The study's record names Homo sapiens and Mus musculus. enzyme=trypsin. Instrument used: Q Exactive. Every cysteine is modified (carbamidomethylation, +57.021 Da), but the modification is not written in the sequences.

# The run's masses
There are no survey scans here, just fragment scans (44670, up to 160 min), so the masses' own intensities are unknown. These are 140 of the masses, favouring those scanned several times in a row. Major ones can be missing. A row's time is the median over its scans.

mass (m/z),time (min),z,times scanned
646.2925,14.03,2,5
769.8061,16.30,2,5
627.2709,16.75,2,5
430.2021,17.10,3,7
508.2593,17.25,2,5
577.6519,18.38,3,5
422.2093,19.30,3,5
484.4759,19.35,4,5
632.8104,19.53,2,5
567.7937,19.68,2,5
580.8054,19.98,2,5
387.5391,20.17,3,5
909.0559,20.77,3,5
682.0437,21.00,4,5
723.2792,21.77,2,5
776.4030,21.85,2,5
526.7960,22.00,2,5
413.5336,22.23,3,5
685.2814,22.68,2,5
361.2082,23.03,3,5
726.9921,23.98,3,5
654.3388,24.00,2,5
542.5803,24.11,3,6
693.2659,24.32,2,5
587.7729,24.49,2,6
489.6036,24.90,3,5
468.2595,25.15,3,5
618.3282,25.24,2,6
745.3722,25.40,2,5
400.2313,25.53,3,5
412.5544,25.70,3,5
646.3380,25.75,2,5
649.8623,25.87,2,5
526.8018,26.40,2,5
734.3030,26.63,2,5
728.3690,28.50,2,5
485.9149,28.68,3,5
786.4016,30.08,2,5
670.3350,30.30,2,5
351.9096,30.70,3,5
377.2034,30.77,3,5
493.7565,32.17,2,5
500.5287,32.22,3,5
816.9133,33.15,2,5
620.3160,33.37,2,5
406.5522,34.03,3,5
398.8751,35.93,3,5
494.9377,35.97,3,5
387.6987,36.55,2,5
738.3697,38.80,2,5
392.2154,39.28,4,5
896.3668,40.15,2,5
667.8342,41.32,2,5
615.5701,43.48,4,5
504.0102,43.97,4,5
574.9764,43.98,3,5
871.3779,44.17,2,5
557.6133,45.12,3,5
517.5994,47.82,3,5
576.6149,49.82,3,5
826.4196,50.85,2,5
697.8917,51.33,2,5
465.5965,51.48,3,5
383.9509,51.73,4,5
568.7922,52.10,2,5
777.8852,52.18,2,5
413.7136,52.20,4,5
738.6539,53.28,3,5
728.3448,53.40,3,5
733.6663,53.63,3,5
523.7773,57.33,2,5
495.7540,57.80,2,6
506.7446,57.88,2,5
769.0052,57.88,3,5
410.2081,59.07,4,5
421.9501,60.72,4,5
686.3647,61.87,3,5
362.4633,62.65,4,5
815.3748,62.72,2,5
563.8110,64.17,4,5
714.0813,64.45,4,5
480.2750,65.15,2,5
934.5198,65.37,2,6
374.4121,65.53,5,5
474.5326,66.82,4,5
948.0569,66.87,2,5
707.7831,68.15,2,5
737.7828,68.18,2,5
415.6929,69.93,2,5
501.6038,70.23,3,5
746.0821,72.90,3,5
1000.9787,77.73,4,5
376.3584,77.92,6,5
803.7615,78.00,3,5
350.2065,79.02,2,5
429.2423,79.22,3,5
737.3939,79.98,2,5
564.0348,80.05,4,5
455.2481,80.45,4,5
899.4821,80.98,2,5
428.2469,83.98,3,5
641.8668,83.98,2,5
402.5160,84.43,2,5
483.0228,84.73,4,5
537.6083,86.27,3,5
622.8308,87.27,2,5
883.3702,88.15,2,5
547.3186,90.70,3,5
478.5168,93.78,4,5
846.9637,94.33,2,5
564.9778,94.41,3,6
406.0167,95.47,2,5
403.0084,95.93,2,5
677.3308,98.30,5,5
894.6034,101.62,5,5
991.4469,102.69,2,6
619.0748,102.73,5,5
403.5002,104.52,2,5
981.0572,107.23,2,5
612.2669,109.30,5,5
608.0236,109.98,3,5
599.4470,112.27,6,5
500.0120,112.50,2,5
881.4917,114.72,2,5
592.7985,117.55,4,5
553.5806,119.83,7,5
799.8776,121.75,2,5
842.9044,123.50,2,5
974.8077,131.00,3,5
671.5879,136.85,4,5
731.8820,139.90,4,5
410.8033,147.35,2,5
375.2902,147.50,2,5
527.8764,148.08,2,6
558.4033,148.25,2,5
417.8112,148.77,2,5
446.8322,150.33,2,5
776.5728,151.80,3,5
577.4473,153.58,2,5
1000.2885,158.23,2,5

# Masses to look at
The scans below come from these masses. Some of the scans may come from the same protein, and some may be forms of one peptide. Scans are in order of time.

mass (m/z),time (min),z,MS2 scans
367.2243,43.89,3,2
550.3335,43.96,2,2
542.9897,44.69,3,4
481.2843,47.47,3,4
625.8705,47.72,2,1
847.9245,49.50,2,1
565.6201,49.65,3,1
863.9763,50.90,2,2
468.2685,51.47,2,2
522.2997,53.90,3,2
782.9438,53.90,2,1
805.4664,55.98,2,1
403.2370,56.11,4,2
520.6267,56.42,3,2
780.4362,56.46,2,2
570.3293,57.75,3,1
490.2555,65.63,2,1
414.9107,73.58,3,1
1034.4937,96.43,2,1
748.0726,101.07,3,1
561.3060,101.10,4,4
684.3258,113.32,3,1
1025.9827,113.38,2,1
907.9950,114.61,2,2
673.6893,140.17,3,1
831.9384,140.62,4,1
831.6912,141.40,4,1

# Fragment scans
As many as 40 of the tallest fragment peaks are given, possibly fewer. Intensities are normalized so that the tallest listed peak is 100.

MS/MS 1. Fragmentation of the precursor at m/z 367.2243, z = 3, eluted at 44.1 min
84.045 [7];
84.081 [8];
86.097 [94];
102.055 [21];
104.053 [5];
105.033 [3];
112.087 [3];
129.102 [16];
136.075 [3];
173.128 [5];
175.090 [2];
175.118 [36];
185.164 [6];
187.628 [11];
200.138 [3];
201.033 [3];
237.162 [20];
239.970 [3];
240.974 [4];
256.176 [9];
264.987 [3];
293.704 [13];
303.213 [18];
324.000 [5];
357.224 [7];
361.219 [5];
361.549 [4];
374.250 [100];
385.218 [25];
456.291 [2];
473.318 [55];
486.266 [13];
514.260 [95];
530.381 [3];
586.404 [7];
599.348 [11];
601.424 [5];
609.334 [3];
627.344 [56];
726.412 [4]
Interpreted peaks: y(1) (175.118), y(2) (303.213), y(3) (374.250), y(3)^2+ (187.628), y(4) (473.318), y(4)^2+ (237.162), y(5) (586.404), y(5)^2+ (293.704), b(2) (256.176), b(3) (385.218), b(4) (514.260), b(5) (627.344), b(6) (726.412), y(4)-17 (456.291), b(5)-18 (609.334), a(3) (357.224), a(4) (486.266), a(5) (599.348), precursor-18^3+ (361.219), precursor-17^3+ (361.549), internal AK (200.138), Imm-E-18 (84.045), Imm-K-17 (84.081), Imm-L/I (86.097), Imm-E (102.055), Imm-R-17 (112.087)
Best match: RVEELVAKR 99%

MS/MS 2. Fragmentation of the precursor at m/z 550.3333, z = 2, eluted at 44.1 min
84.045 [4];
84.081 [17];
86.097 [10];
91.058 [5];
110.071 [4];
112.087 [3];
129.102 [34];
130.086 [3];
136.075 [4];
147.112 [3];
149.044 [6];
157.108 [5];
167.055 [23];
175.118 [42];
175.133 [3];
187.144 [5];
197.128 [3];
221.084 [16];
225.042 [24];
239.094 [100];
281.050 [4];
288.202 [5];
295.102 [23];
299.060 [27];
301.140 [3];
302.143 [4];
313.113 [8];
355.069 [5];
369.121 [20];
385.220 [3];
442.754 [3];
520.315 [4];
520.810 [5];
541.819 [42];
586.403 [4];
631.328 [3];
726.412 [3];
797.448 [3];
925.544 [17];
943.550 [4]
Same neutral mass as scan 1, at another charge and at about the same time. Shared peaks include that scan's b(3), b(6), y(1) and y(5).
Interpreted peaks: y(1) (175.118), y(5) (586.403), y(8) (943.550), b(3) (385.220), b(6) (726.412), b(7) (797.448), b(8) (925.544), y(1)-18 (157.108), precursor-17^2+ (541.819), Imm-E-18 (84.045), Imm-K-17 (84.081), Imm-L/I (86.097), Imm-R-17 (112.087)
Best match: RVEELVAKR 99%

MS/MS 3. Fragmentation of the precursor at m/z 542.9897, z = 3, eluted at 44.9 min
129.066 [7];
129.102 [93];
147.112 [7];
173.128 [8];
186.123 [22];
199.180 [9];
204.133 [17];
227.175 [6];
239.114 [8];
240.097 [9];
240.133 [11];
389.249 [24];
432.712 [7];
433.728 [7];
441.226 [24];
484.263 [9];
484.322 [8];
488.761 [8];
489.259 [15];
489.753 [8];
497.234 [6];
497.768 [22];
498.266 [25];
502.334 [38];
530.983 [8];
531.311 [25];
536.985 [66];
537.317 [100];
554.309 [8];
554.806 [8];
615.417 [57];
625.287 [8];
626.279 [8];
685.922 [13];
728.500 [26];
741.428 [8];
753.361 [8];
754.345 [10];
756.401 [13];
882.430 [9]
Interpreted peaks: y(1) (147.112), y(2) (204.133), y(4) (389.249), y(5) (502.334), y(6) (615.417), y(7) (728.500), y(12)^2+ (685.922), y(1)-18 (129.102), y(2)-18 (186.123), y(9)-17^2+ (484.322), b(2)-18 (239.114), b(2)-17 (240.097), b(4)-17 (497.234), b(5)-18 (625.287), b(5)-17 (626.279), b(7)-17 (882.430), b(7)-18^2+ (441.226), b(8)-18^2+ (497.768), b(9)-18^2+ (554.309), b(9)-17^2+ (554.806), precursor-18^3+ (536.985), precursor-17^3+ (537.317), internal II-28 (199.180), internal II (227.175), b(8)-18^2+ isotope (498.266)
Best match: QQKEEQKIILGKGK 99%

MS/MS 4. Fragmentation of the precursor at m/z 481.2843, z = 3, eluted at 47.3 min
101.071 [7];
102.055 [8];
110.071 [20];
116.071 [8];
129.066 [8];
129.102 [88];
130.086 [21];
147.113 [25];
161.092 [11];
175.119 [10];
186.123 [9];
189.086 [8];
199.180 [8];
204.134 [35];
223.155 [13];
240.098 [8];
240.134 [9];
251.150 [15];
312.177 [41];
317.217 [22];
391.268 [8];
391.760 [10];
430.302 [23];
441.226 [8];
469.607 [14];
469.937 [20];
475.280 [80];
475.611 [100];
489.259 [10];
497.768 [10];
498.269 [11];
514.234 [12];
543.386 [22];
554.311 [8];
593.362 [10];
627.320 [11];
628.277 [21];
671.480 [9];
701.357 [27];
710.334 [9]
Compared with scan 3, the neutral mass is about 185.12 Da lighter. Recurring here: scan 3's y(1) and y(2). Shifted by that mass, divided by the ion's charge: that scan's y(5) to 317.217 (y(3) here), y(6) to 430.302 (y(4) here), y(7) to 543.386 (y(5) here), y(12)^2+ to 593.362 (y(10)^2+ here).
Interpreted peaks: y(1) (147.113), y(2) (204.134), y(3) (317.217), y(4) (430.302), y(5) (543.386), y(6) (671.480), y(10)^2+ (593.362), y(1)-18 (129.102), y(1)-17 (130.086), y(2)-18 (186.123), y(7)-17^2+ (391.760), b(2)-17 (240.098), b(7)-18^2+ (441.226), b(8)-18^2+ (497.768), b(9)-18^2+ (554.311), a(1) (101.071), precursor-18^3+ (475.280), precursor-17^3+ (475.611), Imm-E (102.055), b(8)-18^2+ isotope (498.269)
Best match: QQKEEQKIILGK 99%

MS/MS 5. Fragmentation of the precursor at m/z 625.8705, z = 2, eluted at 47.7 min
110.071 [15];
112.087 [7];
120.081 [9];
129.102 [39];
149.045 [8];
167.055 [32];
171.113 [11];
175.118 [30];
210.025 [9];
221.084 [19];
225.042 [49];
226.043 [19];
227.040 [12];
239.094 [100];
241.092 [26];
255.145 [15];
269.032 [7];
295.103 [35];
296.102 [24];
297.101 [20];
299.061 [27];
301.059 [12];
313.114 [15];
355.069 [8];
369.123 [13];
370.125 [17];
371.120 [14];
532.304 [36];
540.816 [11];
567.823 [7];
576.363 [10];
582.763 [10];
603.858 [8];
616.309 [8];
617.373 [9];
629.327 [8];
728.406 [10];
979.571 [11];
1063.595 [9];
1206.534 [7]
Interpreted peaks: y(1) (175.118), y(6) (629.327), y(7) (728.406), y(10)^2+ (540.816), b(2) (171.113), b(10) (979.571), y(2)-17 (255.145), y(10)-17 (1063.595), y(10)-17^2+ (532.304), y(11)-17^2+ (567.823), Imm-R-17 (112.087)
Best match: VAPVRVGTQAPR 90%

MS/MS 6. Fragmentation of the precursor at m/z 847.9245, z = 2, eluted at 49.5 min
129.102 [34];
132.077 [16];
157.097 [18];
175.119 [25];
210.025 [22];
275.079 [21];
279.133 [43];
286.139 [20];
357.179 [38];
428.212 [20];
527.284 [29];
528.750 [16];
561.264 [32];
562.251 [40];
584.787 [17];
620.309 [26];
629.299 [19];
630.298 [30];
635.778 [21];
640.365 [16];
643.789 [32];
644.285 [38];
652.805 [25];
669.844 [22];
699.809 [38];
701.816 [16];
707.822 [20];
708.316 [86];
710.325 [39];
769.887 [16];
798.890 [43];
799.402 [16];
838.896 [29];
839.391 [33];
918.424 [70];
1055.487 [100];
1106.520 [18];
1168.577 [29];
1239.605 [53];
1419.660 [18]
Interpreted peaks: y(1) (175.119), y(4) (561.264), y(8) (918.424), y(9) (1055.487), y(10) (1168.577), y(10)^2+ (584.787), y(11) (1239.605), y(11)^2+ (620.309), y(12)^2+ (669.844), y(14)^2+ (769.887), b(2) (157.097), b(3) (286.139), b(4) (357.179), b(6) (527.284), b(7) (640.365), a(2) (129.102)
Best match: GVEAVAIHGGKDQEER 99%

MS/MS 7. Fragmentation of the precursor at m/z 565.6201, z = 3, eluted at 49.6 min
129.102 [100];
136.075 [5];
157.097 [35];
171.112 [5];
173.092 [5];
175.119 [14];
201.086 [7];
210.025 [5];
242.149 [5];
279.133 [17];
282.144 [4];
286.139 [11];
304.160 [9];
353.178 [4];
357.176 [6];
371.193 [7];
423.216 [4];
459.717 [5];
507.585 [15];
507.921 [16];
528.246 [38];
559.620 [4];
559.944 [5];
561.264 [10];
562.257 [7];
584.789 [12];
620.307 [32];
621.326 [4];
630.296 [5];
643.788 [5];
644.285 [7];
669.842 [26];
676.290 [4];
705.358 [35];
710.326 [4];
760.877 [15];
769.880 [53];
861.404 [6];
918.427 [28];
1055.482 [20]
The same neutral mass as scan 6, at another charge and at about the same time. Recurring here: scan 6's y(1), y(4), y(8), y(9), y(10)^2+, y(11)^2+, y(12)^2+ and y(14)^2+.
Interpreted peaks: y(1) (175.119), y(2) (304.160), y(4) (561.264), y(5) (676.290), y(7) (861.404), y(8) (918.427), y(8)^2+ (459.717), y(9) (1055.482), y(9)^2+ (528.246), y(10)^2+ (584.789), y(11)^2+ (620.307), y(12)^2+ (669.842), y(13)^2+ (705.358), y(14)^2+ (769.880), b(2) (157.097), b(3) (286.139), b(4) (357.176), b(15)^2+ (760.877), a(2) (129.102), precursor-18^3+ (559.620), precursor-17^3+ (559.944), internal AV (171.112), internal EA-28 (173.092), internal EA (201.086), internal AVA (242.149), internal EAVA (371.193)
Best match: GVEAVAIHGGKDQEER 99%

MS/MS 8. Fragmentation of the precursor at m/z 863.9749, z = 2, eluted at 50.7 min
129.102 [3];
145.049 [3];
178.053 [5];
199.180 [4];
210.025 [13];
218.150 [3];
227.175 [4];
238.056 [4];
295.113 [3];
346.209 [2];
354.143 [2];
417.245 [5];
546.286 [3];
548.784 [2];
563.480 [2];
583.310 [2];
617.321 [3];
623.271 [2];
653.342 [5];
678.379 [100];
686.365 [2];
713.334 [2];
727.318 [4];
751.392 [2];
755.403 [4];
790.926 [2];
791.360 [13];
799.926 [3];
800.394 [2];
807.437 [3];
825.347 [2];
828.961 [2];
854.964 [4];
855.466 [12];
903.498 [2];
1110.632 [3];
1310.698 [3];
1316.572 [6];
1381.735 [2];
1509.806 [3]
Interpreted peaks: y(2) (218.150), y(3) (346.209), y(4) (417.245), y(5) (546.286), y(6) (617.321), y(12)^2+ (686.365), y(14)^2+ (807.437), b(2) (227.175), b(6) (713.334), b(9) (1110.632), b(11) (1310.698), b(12) (1381.735), b(13) (1509.806), b(13)^2+ (755.403), b(14)^2+ (790.926), y(1)-18 (129.102), a(2) (199.180), precursor-18^2+ (854.964), precursor-17^2+ (855.466)
Best match: ILEENNRKIAEAQAK 99%

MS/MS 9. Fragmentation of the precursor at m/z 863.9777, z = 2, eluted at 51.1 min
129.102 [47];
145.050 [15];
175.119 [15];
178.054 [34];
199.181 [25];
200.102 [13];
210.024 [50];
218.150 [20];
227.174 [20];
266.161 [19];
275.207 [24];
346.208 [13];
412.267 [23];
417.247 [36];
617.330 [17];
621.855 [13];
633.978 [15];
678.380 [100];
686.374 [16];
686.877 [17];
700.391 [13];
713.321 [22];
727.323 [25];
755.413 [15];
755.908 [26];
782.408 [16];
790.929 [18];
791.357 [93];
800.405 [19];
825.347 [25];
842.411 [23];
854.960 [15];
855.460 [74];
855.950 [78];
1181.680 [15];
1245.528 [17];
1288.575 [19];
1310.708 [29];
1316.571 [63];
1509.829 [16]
The same precursor as scan 8 and at about the same time. Recurring here: that scan's b(13), b(13)^2+, b(14)^2+, y(2), y(3), y(4), y(6) and y(12)^2+.
Interpreted peaks: y(2) (218.150), y(3) (346.208), y(4) (417.247), y(6) (617.330), y(11)^2+ (621.855), y(12)^2+ (686.374), b(2) (227.174), b(10) (1181.680), b(11) (1310.708), b(13) (1509.829), b(13)^2+ (755.413), b(14)^2+ (790.929), y(1)-18 (129.102), b(14)-17^2+ (782.408), a(2) (199.181), precursor-18^2+ (854.960), precursor-17^2+ (855.460), y(12)^2+ isotope (686.877), b(13)^2+ isotope (755.908)
Best match: ILEENNRKIAEAQAK 99%

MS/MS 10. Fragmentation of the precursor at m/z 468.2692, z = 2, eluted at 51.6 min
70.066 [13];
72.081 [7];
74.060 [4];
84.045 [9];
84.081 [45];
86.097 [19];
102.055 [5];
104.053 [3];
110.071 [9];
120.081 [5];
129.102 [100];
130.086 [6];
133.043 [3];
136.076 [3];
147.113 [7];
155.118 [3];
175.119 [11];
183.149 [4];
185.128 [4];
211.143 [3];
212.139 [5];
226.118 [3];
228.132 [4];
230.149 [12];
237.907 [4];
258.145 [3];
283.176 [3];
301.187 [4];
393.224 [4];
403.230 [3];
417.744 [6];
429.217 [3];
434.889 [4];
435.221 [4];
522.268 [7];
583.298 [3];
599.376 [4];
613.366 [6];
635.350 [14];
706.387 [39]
Interpreted peaks: y(1) (175.119), y(3) (393.224), y(4) (522.268), y(5) (635.350), y(6) (706.387), y(7)^2+ (417.744), b(2) (230.149), b(3) (301.187), b(2)-18 (212.139), b(3)-18 (283.176), a(1) (74.060), Imm-E-18 (84.045), Imm-K-17 (84.081), Imm-L/I (86.097), Imm-E (102.055), Imm-F (120.081)
Best match: TKAIEAFR 99%

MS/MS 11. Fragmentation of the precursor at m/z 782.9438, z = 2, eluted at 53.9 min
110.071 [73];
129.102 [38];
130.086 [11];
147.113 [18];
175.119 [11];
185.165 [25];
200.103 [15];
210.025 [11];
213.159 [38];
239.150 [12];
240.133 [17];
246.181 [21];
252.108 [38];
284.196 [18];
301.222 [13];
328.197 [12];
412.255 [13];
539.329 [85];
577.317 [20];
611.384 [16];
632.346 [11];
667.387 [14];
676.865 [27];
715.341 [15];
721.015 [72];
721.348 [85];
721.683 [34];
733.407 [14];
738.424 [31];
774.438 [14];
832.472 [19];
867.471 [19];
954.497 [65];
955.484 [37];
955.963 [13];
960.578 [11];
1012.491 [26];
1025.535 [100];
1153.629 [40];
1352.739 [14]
Interpreted peaks: y(1) (175.119), y(5) (539.329), y(6) (667.387), y(7) (738.424), y(8) (867.471), y(9) (954.497), y(10) (1025.535), y(11) (1153.629), y(11)^2+ (577.317), y(13)^2+ (676.865), y(14)^2+ (733.407), b(2) (213.159), b(3) (284.196), b(4) (412.255), b(6) (611.384), y(3)-17 (328.197), y(12)-18^2+ (632.346), a(2) (185.165), internal AQ (200.103)
Best match: VLAQKASEAQPPVAR 99%

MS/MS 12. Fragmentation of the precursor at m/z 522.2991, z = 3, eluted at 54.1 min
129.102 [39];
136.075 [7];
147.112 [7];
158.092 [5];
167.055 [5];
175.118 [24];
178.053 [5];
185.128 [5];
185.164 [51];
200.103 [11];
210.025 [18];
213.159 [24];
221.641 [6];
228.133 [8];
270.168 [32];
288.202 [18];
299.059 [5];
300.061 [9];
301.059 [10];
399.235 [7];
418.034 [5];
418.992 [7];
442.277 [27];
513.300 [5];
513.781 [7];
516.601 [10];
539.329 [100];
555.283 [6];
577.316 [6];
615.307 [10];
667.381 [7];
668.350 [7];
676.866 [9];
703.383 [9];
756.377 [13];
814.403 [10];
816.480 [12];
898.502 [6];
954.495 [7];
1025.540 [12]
Same neutral mass as scan 11, at another charge and at about the same time. Recurring here: scan 11's b(2), y(1), y(5), y(6), y(9), y(10), y(11)^2+ and y(13)^2+.
Interpreted peaks: y(1) (175.118), y(4) (442.277), y(4)^2+ (221.641), y(5) (539.329), y(5)^2+ (270.168), y(6) (667.381), y(9) (954.495), y(10) (1025.540), y(11)^2+ (577.316), y(13)^2+ (676.866), b(2) (213.159), b(9) (898.502), b(10)^2+ (513.781), y(1)-17 (158.092), y(13)-17^2+ (668.350), a(2) (185.164), internal LA (185.128), internal AQ (200.103), internal AQKA (399.235)
Best match: VLAQKASEAQPPVAR 99%

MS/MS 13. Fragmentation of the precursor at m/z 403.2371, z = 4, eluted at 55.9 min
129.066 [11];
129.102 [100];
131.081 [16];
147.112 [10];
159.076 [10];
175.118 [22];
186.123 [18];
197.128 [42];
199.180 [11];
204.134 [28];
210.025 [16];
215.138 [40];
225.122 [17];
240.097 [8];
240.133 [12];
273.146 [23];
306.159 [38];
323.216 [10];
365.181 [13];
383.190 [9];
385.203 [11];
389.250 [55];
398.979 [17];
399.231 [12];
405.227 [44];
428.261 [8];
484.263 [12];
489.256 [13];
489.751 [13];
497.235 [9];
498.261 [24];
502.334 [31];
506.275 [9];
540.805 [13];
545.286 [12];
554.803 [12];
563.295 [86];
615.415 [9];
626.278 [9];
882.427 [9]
Compared with scan 3, the neutral mass is about 17.03 Da lighter. The peaks in common include scan 3's y(1), y(2), y(4), y(5) and y(6).
Interpreted peaks: y(1) (147.112), y(2) (204.134), y(4) (389.250), y(5) (502.334), y(6) (615.415), b(2) (240.097), b(4) (497.235), b(5) (626.278), b(7) (882.427), b(8)^2+ (498.261), b(9)^2+ (554.803), y(1)-18 (129.102), y(2)-18 (186.123), b(8)-18^2+ (489.256), b(8)-17^2+ (489.751), precursor-17^4+ (398.979), precursor-17^4+ isotope (399.231)
Best match: [-17.0265]-QQKEEQKIILGKGK 99%

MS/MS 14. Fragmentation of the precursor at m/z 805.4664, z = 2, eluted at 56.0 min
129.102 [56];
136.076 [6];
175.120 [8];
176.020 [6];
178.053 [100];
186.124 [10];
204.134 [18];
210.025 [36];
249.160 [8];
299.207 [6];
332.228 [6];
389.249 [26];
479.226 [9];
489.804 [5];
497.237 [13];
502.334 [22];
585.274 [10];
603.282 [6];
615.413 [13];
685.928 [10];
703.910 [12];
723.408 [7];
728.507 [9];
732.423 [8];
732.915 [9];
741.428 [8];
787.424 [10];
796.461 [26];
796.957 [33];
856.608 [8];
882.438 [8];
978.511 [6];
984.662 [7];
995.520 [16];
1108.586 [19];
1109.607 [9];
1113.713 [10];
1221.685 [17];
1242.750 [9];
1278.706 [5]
Same neutral mass as scan 13, at another charge and at about the same time. Shared peaks include that scan's b(4), b(7), y(2), y(4), y(5) and y(6).
Interpreted peaks: y(2) (204.134), y(3) (332.228), y(4) (389.249), y(5) (502.334), y(6) (615.413), y(7) (728.507), y(8) (856.608), y(9) (984.662), y(10) (1113.713), y(11) (1242.750), y(12)^2+ (685.928), b(4) (497.237), b(7) (882.438), b(8) (995.520), b(9) (1108.586), b(10) (1221.685), b(11) (1278.706), b(12)^2+ (703.910), b(13)^2+ (732.423), y(1)-18 (129.102), y(2)-18 (186.124), y(13)-17^2+ (741.428), b(4)-18 (479.226), b(13)-18^2+ (723.408), precursor-18^2+ (796.461), precursor-17^2+ (796.957), internal LGK (299.207)
Best match: [-17.0265]-QQKEEQKIILGKGK 99%

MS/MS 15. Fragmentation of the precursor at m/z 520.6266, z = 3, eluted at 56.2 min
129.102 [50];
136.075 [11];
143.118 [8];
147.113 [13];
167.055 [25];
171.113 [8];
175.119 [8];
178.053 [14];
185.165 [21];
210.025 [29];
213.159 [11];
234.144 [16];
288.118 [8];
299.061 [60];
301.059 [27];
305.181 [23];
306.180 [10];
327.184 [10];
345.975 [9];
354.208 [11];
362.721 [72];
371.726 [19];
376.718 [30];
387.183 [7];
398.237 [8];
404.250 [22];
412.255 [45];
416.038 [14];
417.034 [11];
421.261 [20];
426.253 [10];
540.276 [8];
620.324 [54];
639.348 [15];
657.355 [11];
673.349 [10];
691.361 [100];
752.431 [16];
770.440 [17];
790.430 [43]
Interpreted peaks: y(1) (147.113), y(2) (234.144), y(3) (305.181), y(4) (404.250), y(6) (620.324), y(7) (691.361), y(8) (790.430), b(6) (657.355), b(7) (770.440), y(1)-18 (129.102), y(7)-18 (673.349), b(5)-18 (540.276), b(6)-18 (639.348), b(7)-18 (752.431), b(7)-18^2+ (376.718), b(8)-18^2+ (426.253), internal VA-28 (143.118), internal VA (171.113), internal VL-28 (185.165), internal VL (213.159), internal ATD (288.118)
Best match: EGKKDVLVATDVASK 99%

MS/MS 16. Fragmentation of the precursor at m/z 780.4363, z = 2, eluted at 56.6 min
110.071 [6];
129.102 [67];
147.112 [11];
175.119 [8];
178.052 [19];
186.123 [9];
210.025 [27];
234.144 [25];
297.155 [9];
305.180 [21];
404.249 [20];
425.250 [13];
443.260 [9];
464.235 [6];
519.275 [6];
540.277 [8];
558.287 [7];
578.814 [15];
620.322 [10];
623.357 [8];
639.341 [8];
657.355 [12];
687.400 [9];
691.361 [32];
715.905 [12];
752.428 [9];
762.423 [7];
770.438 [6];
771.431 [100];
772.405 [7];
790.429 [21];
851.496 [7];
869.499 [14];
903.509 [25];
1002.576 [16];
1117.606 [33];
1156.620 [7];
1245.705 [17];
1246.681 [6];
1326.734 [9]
The same neutral mass as scan 15, at another charge and at about the same time. Recurring here: that scan's b(7), y(1), y(2), y(3), y(4), y(6), y(7) and y(8).
Interpreted peaks: y(1) (147.112), y(2) (234.144), y(3) (305.180), y(4) (404.249), y(5) (519.275), y(6) (620.322), y(7) (691.361), y(8) (790.429), y(9) (903.509), y(10) (1002.576), y(11) (1117.606), y(12) (1245.705), y(12)^2+ (623.357), y(13)^2+ (687.400), y(14)^2+ (715.905), b(4) (443.260), b(5) (558.287), b(6) (657.355), b(7) (770.438), b(8) (869.499), b(11) (1156.620), b(11)^2+ (578.814), b(13) (1326.734), y(1)-18 (129.102), b(3)-18 (297.155), b(4)-18 (425.250), b(5)-18 (540.277), b(6)-18 (639.341), b(7)-18 (752.428), b(8)-18 (851.496), precursor-18^2+ (771.431), internal GK (186.123)
Best match: EGKKDVLVATDVASK 99%

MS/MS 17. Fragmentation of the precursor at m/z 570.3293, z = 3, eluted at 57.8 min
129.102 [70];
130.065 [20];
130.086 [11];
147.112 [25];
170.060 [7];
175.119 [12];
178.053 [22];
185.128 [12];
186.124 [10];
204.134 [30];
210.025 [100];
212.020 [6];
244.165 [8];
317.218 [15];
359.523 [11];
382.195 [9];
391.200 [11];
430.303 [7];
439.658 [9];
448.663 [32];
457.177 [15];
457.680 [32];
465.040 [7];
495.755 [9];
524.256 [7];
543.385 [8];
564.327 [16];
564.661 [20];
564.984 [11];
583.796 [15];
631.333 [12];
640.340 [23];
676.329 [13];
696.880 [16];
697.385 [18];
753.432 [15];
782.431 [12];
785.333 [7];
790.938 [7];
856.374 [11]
Against scan 4, the neutral mass is about 267.13 Da heavier. Recurring here: that scan's y(1), y(2), y(3), y(4) and y(5).
Interpreted peaks: y(1) (147.112), y(2) (204.134), y(3) (317.218), y(4) (430.303), y(5) (543.385), b(4) (524.256), b(6)^2+ (391.200), b(9)^2+ (583.796), b(10)^2+ (640.340), b(11)^2+ (696.880), y(1)-18 (129.102), y(1)-17 (130.086), y(2)-18 (186.124), b(6)-18^2+ (382.195), b(10)-18^2+ (631.333), precursor-18^3+ (564.327), precursor-18^3+ isotope (564.661), b(11)^2+ isotope (697.385)
Best match: [-17.0265]-QRQQKEEQKIILGK 99%

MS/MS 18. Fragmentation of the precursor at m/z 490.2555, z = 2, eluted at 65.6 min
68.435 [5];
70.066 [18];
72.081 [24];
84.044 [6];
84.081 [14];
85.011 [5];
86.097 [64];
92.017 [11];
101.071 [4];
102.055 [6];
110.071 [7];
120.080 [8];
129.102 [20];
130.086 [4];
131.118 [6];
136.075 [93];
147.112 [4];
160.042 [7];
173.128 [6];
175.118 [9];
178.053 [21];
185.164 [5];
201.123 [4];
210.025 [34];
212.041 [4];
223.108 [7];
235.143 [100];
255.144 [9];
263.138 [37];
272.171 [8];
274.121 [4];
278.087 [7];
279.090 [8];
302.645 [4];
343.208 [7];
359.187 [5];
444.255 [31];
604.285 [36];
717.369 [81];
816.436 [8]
Interpreted peaks: y(1) (175.118), y(2) (272.171), y(3) (343.208), y(4) (444.255), y(5) (604.285), y(5)^2+ (302.645), y(6) (717.369), y(6)^2+ (359.187), y(7) (816.436), b(2) (263.138), y(2)-17 (255.144), a(2) (235.143), internal LC (274.121), Imm-P (70.066), Imm-V (72.081), Imm-L/I (86.097), Imm-Y (136.075)
Best match: YVLCTAPR 99%

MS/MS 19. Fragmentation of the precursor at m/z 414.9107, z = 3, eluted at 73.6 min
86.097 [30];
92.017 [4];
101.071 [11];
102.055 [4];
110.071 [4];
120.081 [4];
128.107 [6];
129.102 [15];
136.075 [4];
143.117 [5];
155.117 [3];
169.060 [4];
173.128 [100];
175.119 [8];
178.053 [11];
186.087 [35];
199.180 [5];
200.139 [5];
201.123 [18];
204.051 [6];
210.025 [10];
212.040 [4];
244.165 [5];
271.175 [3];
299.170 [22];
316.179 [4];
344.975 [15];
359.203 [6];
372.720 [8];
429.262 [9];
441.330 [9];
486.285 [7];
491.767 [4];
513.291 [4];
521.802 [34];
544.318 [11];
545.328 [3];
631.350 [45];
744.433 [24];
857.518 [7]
Interpreted peaks: y(1) (175.119), y(3) (359.203), y(5) (544.318), y(6) (631.350), y(6)^2+ (316.179), y(7) (744.433), y(7)^2+ (372.720), y(8) (857.518), y(8)^2+ (429.262), y(10)^2+ (521.802), b(2) (201.123), y(10)-17^2+ (513.291), a(2) (173.128), a(3) (244.165), internal AN (186.087), internal ANL (299.170), Imm-L/I (86.097)
Best match: TVANLLSGKSPR 99%

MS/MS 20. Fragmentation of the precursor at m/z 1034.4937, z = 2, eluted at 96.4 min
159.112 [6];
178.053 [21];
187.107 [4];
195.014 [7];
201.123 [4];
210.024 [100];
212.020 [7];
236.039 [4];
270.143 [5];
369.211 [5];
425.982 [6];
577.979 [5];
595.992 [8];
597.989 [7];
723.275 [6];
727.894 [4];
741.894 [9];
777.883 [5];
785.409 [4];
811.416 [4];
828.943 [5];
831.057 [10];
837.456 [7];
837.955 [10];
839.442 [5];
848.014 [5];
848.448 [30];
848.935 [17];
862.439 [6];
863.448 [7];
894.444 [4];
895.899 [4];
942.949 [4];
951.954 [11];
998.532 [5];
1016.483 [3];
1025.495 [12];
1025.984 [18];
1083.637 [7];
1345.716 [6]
Interpreted peaks: y(6) (723.275), b(9) (998.532), b(12) (1345.716), b(13)^2+ (741.894), b(14)^2+ (785.409), b(16)^2+ (894.444), b(17)^2+ (951.954), b(17)-18^2+ (942.949), precursor-18^2+ (1025.495), precursor-17^2+ (1025.984)
Best match: QVSNIGRKDYLAHSSMDF 90%

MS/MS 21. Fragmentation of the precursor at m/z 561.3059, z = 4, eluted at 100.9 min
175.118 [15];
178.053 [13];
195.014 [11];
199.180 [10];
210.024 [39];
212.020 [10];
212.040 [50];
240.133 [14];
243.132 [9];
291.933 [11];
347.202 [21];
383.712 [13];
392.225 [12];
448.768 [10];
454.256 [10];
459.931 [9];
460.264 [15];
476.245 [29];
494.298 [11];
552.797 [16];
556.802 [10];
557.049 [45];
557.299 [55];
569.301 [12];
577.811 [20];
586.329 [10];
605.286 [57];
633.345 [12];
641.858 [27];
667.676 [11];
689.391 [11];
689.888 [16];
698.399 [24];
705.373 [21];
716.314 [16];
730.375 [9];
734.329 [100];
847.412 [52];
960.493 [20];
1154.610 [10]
Interpreted peaks: y(1) (175.118), y(3) (347.202), y(4) (476.245), y(5) (605.286), y(6) (734.329), y(7) (847.412), y(8) (960.493), y(16)^3+ (667.676), y(17)^3+ (705.373), b(6)^2+ (392.225), b(7)^2+ (448.768), b(9) (1154.610), b(9)^2+ (577.811), b(10)^2+ (641.858), b(11)^2+ (698.399), y(6)-18 (716.314), b(6)-17^2+ (383.712), b(9)-17^2+ (569.301), b(10)-17^2+ (633.345), b(11)-18^2+ (689.391), b(11)-17^2+ (689.888), precursor-18^4+ (556.802), precursor-17^4+ (557.049), internal EI (243.132), precursor-17^4+ isotope (557.299)
Best match: KIRQQEIEEKLIEEETAR 99%

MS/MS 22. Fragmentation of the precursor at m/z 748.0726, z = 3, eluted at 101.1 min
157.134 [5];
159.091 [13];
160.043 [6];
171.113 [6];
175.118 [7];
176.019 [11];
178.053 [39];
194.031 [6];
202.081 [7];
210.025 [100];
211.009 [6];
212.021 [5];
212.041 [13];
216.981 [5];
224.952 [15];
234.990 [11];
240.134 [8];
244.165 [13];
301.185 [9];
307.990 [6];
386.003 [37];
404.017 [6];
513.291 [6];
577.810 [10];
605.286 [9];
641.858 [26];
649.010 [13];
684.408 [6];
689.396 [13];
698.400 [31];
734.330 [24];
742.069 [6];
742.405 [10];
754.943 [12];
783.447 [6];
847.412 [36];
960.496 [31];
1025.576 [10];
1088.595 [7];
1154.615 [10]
The same neutral mass as scan 21, in a different charge state and at about the same time. Shared peaks include that scan's b(9)^2+, b(10)^2+, b(11)^2+, y(1), y(5), y(6), y(7) and y(8).
Interpreted peaks: y(1) (175.118), y(5) (605.286), y(6) (734.330), y(7) (847.412), y(8) (960.496), y(9) (1088.595), b(6) (783.447), b(8) (1025.576), b(8)^2+ (513.291), b(9) (1154.615), b(9)^2+ (577.810), b(10)^2+ (641.858), b(11)^2+ (698.400), b(12)^2+ (754.943), b(11)-18^2+ (689.396), precursor-18^3+ (742.069), precursor-18^3+ isotope (742.405)
Best match: KIRQQEIEEKLIEEETAR 90%

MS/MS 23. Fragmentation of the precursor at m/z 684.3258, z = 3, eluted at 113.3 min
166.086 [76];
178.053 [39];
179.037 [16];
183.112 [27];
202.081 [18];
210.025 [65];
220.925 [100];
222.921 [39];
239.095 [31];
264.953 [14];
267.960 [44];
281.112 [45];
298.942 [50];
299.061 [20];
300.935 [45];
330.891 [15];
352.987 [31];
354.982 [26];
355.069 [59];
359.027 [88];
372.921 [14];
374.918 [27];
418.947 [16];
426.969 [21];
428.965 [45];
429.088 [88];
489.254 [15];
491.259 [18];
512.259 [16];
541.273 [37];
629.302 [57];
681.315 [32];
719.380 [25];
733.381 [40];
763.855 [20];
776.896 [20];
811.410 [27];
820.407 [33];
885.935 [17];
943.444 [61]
Against scan 20, the neutral mass is about 17.02 Da lighter. Moved by the same mass, divided by the ion's charge: scan 20's b(13)^2+ to 733.381, b(14)^2+ to 776.896, b(16)^2+ to 885.935, b(17)^2+ to 943.444.
Interpreted peaks: y(1) (166.086), y(2) (281.112), y(13)^2+ (763.855), b(9)^2+ (491.259), b(13)^2+ (733.381), b(14)^2+ (776.896), b(15)^2+ (820.407), b(16)^2+ (885.935), b(17)^2+ (943.444), b(15)-18^2+ (811.410), a(2) (183.112)
Best match: [-17.0265]-QVSNIGRKDYLAHSSMDF 90%

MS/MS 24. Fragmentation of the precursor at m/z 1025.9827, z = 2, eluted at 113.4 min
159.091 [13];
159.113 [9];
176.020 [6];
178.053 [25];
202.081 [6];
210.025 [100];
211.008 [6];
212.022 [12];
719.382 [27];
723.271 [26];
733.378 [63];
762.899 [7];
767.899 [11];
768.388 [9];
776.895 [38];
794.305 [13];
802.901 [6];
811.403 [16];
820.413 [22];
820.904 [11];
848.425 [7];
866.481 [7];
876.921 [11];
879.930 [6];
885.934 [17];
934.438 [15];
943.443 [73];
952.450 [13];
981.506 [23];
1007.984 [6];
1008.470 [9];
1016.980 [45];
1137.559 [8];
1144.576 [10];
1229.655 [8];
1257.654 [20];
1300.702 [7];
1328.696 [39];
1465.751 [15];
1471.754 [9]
Same neutral mass as scan 23, in a different charge state and at about the same time. The peaks in common include scan 23's b(13)^2+, b(14)^2+, b(15)^2+, b(16)^2+ and b(17)^2+.
Interpreted peaks: y(6) (723.271), y(7) (794.305), b(8) (866.481), b(9) (981.506), b(10) (1144.576), b(11) (1257.654), b(12) (1328.696), b(13) (1465.751), b(13)^2+ (733.378), b(14)^2+ (776.895), b(15)^2+ (820.413), b(16)^2+ (885.934), b(17)^2+ (943.443), b(14)-18^2+ (767.899), b(14)-17^2+ (768.388), b(15)-18^2+ (811.403), b(16)-18^2+ (876.921), b(17)-18^2+ (934.438), a(11) (1229.655), a(12) (1300.702), precursor-18^2+ (1016.980), internal SN (202.081)
Best match: [-17.0265]-QVSNIGRKDYLAHSSMDF 99%

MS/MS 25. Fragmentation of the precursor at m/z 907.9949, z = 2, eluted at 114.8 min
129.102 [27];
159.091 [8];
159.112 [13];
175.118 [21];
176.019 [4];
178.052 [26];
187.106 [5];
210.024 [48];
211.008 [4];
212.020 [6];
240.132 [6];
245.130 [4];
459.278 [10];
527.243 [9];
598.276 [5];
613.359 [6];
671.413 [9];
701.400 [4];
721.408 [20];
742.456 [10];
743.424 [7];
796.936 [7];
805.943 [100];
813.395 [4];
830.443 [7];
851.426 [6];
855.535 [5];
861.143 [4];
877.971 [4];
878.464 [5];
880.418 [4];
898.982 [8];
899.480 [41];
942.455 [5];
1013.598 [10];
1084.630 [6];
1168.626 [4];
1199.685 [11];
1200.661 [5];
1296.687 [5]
Interpreted peaks: y(1) (175.118), y(3) (459.278), y(5) (701.400), y(6) (830.443), y(11)^2+ (721.408), b(2) (245.130), y(7)-17 (942.455), y(9)-17 (1168.626), y(10)-17 (1296.687), precursor-18^2+ (898.982), precursor-17^2+ (899.480)
Best match: IMEKQLLEELERQR 99%

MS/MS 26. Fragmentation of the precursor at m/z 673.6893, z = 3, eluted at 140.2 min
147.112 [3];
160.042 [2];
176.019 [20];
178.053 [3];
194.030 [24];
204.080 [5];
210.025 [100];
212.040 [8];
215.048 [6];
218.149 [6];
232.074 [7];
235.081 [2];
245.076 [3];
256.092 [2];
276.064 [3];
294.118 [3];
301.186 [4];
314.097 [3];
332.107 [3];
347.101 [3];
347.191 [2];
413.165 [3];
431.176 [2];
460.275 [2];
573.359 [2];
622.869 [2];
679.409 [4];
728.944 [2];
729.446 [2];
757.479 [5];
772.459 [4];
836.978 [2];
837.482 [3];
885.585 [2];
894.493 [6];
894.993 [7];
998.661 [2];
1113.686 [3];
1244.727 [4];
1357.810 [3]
Interpreted peaks: y(1) (147.112), y(2) (218.149), y(3) (347.191), y(4) (460.275), y(5) (573.359), y(7) (757.479), y(9) (998.661), y(10) (1113.686), y(11) (1244.727), y(11)^2+ (622.869), y(12) (1357.810), y(12)^2+ (679.409), y(13)^2+ (728.944), y(14)^2+ (772.459), y(15)^2+ (836.978), y(16)^2+ (894.493), b(2) (232.074), b(3) (347.101), a(2) (204.080), internal DES-18 (314.097), internal DES (332.107), internal DESV (431.176), y(13)^2+ isotope (729.446), y(15)^2+ isotope (837.482), y(16)^2+ isotope (894.993)
Best match: ACDESVLMDLKALLLEAK 99%

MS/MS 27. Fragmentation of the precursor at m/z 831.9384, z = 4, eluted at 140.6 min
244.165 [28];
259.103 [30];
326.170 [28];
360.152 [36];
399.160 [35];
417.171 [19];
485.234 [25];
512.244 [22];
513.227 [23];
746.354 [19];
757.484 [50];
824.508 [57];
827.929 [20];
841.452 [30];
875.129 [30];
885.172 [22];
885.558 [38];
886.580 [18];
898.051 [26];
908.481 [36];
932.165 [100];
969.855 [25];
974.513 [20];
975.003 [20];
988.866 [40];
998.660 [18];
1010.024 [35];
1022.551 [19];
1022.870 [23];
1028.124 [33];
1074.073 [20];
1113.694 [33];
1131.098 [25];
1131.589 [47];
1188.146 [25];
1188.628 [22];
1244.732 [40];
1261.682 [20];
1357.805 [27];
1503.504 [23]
Interpreted peaks: y(7) (757.484), y(9) (998.660), y(10) (1113.694), y(11) (1244.732), y(12) (1357.805), y(17)^2+ (974.513), y(18)^2+ (1010.024), y(19)^2+ (1074.073), y(20)^2+ (1131.098), y(24)^3+ (908.481), y(25)^3+ (932.165), y(26)^3+ (969.855), y(27)^3+ (988.866), y(28)^3+ (1022.551), b(3) (259.103), b(4) (360.152), b(5) (417.171), b(5)-18 (399.160), b(6)-18 (512.244), b(6)-17 (513.227)
Best match: SGNTGIATTFINKACDESVLMDLKALLLEAK via the M+1 peak 85%; else SGNTGIATTFIN[+0.9840]KACDESVLMDLKALLLEAK 5%

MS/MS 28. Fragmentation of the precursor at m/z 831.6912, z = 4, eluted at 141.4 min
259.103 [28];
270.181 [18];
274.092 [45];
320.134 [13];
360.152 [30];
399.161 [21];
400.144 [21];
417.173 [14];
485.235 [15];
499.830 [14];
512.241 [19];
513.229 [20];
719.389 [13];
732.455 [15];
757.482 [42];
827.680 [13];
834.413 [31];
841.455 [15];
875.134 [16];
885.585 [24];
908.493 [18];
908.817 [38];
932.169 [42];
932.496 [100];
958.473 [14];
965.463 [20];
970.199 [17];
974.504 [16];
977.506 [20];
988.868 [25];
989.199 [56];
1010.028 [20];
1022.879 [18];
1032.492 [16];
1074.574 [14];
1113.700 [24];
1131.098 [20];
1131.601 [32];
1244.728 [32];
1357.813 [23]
Relative to scan 26, this peptide measures about 1304.69 Da heavier. Recurring here: that scan's y(7), y(10), y(11) and y(12).
Interpreted peaks: y(7) (757.482), y(8) (885.585), y(9)^2+ (499.830), y(10) (1113.700), y(11) (1244.728), y(12) (1357.813), y(17)^2+ (974.504), y(18)^2+ (1010.028), y(20)^2+ (1131.098), y(24)^3+ (908.493), y(25)^3+ (932.169), y(27)^3+ (988.868), b(3) (259.103), b(4) (360.152), b(5) (417.173), b(5)-18 (399.161), b(5)-17 (400.144), b(6)-18 (512.241), b(6)-17 (513.229), y(25)^3+ isotope (932.496), y(27)^3+ isotope (989.199), y(20)^2+ isotope (1131.601)
Best match: SGNTGIATTFINKACDESVLMDLKALLLEAK 90%

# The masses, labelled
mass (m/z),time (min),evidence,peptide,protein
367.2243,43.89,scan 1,RVEELVAKR,ARGLU1
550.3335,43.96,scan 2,RVEELVAKR,ARGLU1
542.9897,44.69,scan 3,QQKEEQKIILGKGK,ARGLU1
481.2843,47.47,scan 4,QQKEEQKIILGK,ARGLU1
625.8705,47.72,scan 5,VAPVRVGTQAPR,TCOF1
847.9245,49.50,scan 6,GVEAVAIHGGKDQEER,DDX41
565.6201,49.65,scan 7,GVEAVAIHGGKDQEER,DDX41
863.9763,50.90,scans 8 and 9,ILEENNRKIAEAQAK,ARGLU1
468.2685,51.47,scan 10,TKAIEAFR,DDX41
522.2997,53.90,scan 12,VLAQKASEAQPPVAR,TCOF1
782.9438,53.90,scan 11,VLAQKASEAQPPVAR,TCOF1
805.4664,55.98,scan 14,[-17.0265]-QQKEEQKIILGKGK,ARGLU1
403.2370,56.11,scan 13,[-17.0265]-QQKEEQKIILGKGK,ARGLU1
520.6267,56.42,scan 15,EGKKDVLVATDVASK,DDX41
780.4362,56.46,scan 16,EGKKDVLVATDVASK,DDX41
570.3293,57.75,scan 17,[-17.0265]-QRQQKEEQKIILGK,ARGLU1
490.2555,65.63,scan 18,YVLCTAPR,MCM3
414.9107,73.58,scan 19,TVANLLSGKSPR,TCOF1
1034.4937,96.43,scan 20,QVSNIGRKDYLAHSSMDF,DDX41
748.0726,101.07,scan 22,KIRQQEIEEKLIEEETAR,ARGLU1
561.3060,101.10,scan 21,KIRQQEIEEKLIEEETAR,ARGLU1
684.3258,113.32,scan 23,[-17.0265]-QVSNIGRKDYLAHSSMDF,DDX41
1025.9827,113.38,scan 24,[-17.0265]-QVSNIGRKDYLAHSSMDF,DDX41
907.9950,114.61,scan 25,IMEKQLLEELERQR,ARGLU1
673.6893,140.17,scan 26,ACDESVLMDLKALLLEAK,DDX41
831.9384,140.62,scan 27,SGNTGIATTFINKACDESVLMDLKALLLEAK via the M+1 peak,DDX41
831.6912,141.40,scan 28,SGNTGIATTFINKACDESVLMDLKALLLEAK,DDX41

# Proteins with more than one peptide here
- Scans 1, 2, 3, 4, 8, 9, 13, 14, 17, 21, 22 and 25: 7 peptides of Arginine and glutamate-rich protein 1 (ARGLU1, Q9NWB6). These scans cover residues 115-141, 167-180, 204-218 and 245-260 of its 273 residues.
- Scans 5, 11, 12 and 19: 3 peptides of Treacle protein (TCOF1, Q13428). These scans cover residues 147-158, 656-667 and 1079-1093 of its 1488 residues.
- Scans 6, 7, 10, 15, 16, 20, 23, 24, 26, 27 and 28: 6 peptides of Probable ATP-dependent RNA helicase DDX41 (DDX41, Q9UJV9). These scans cover residues 456-494, 526-556 and 605-622 of its 622 residues.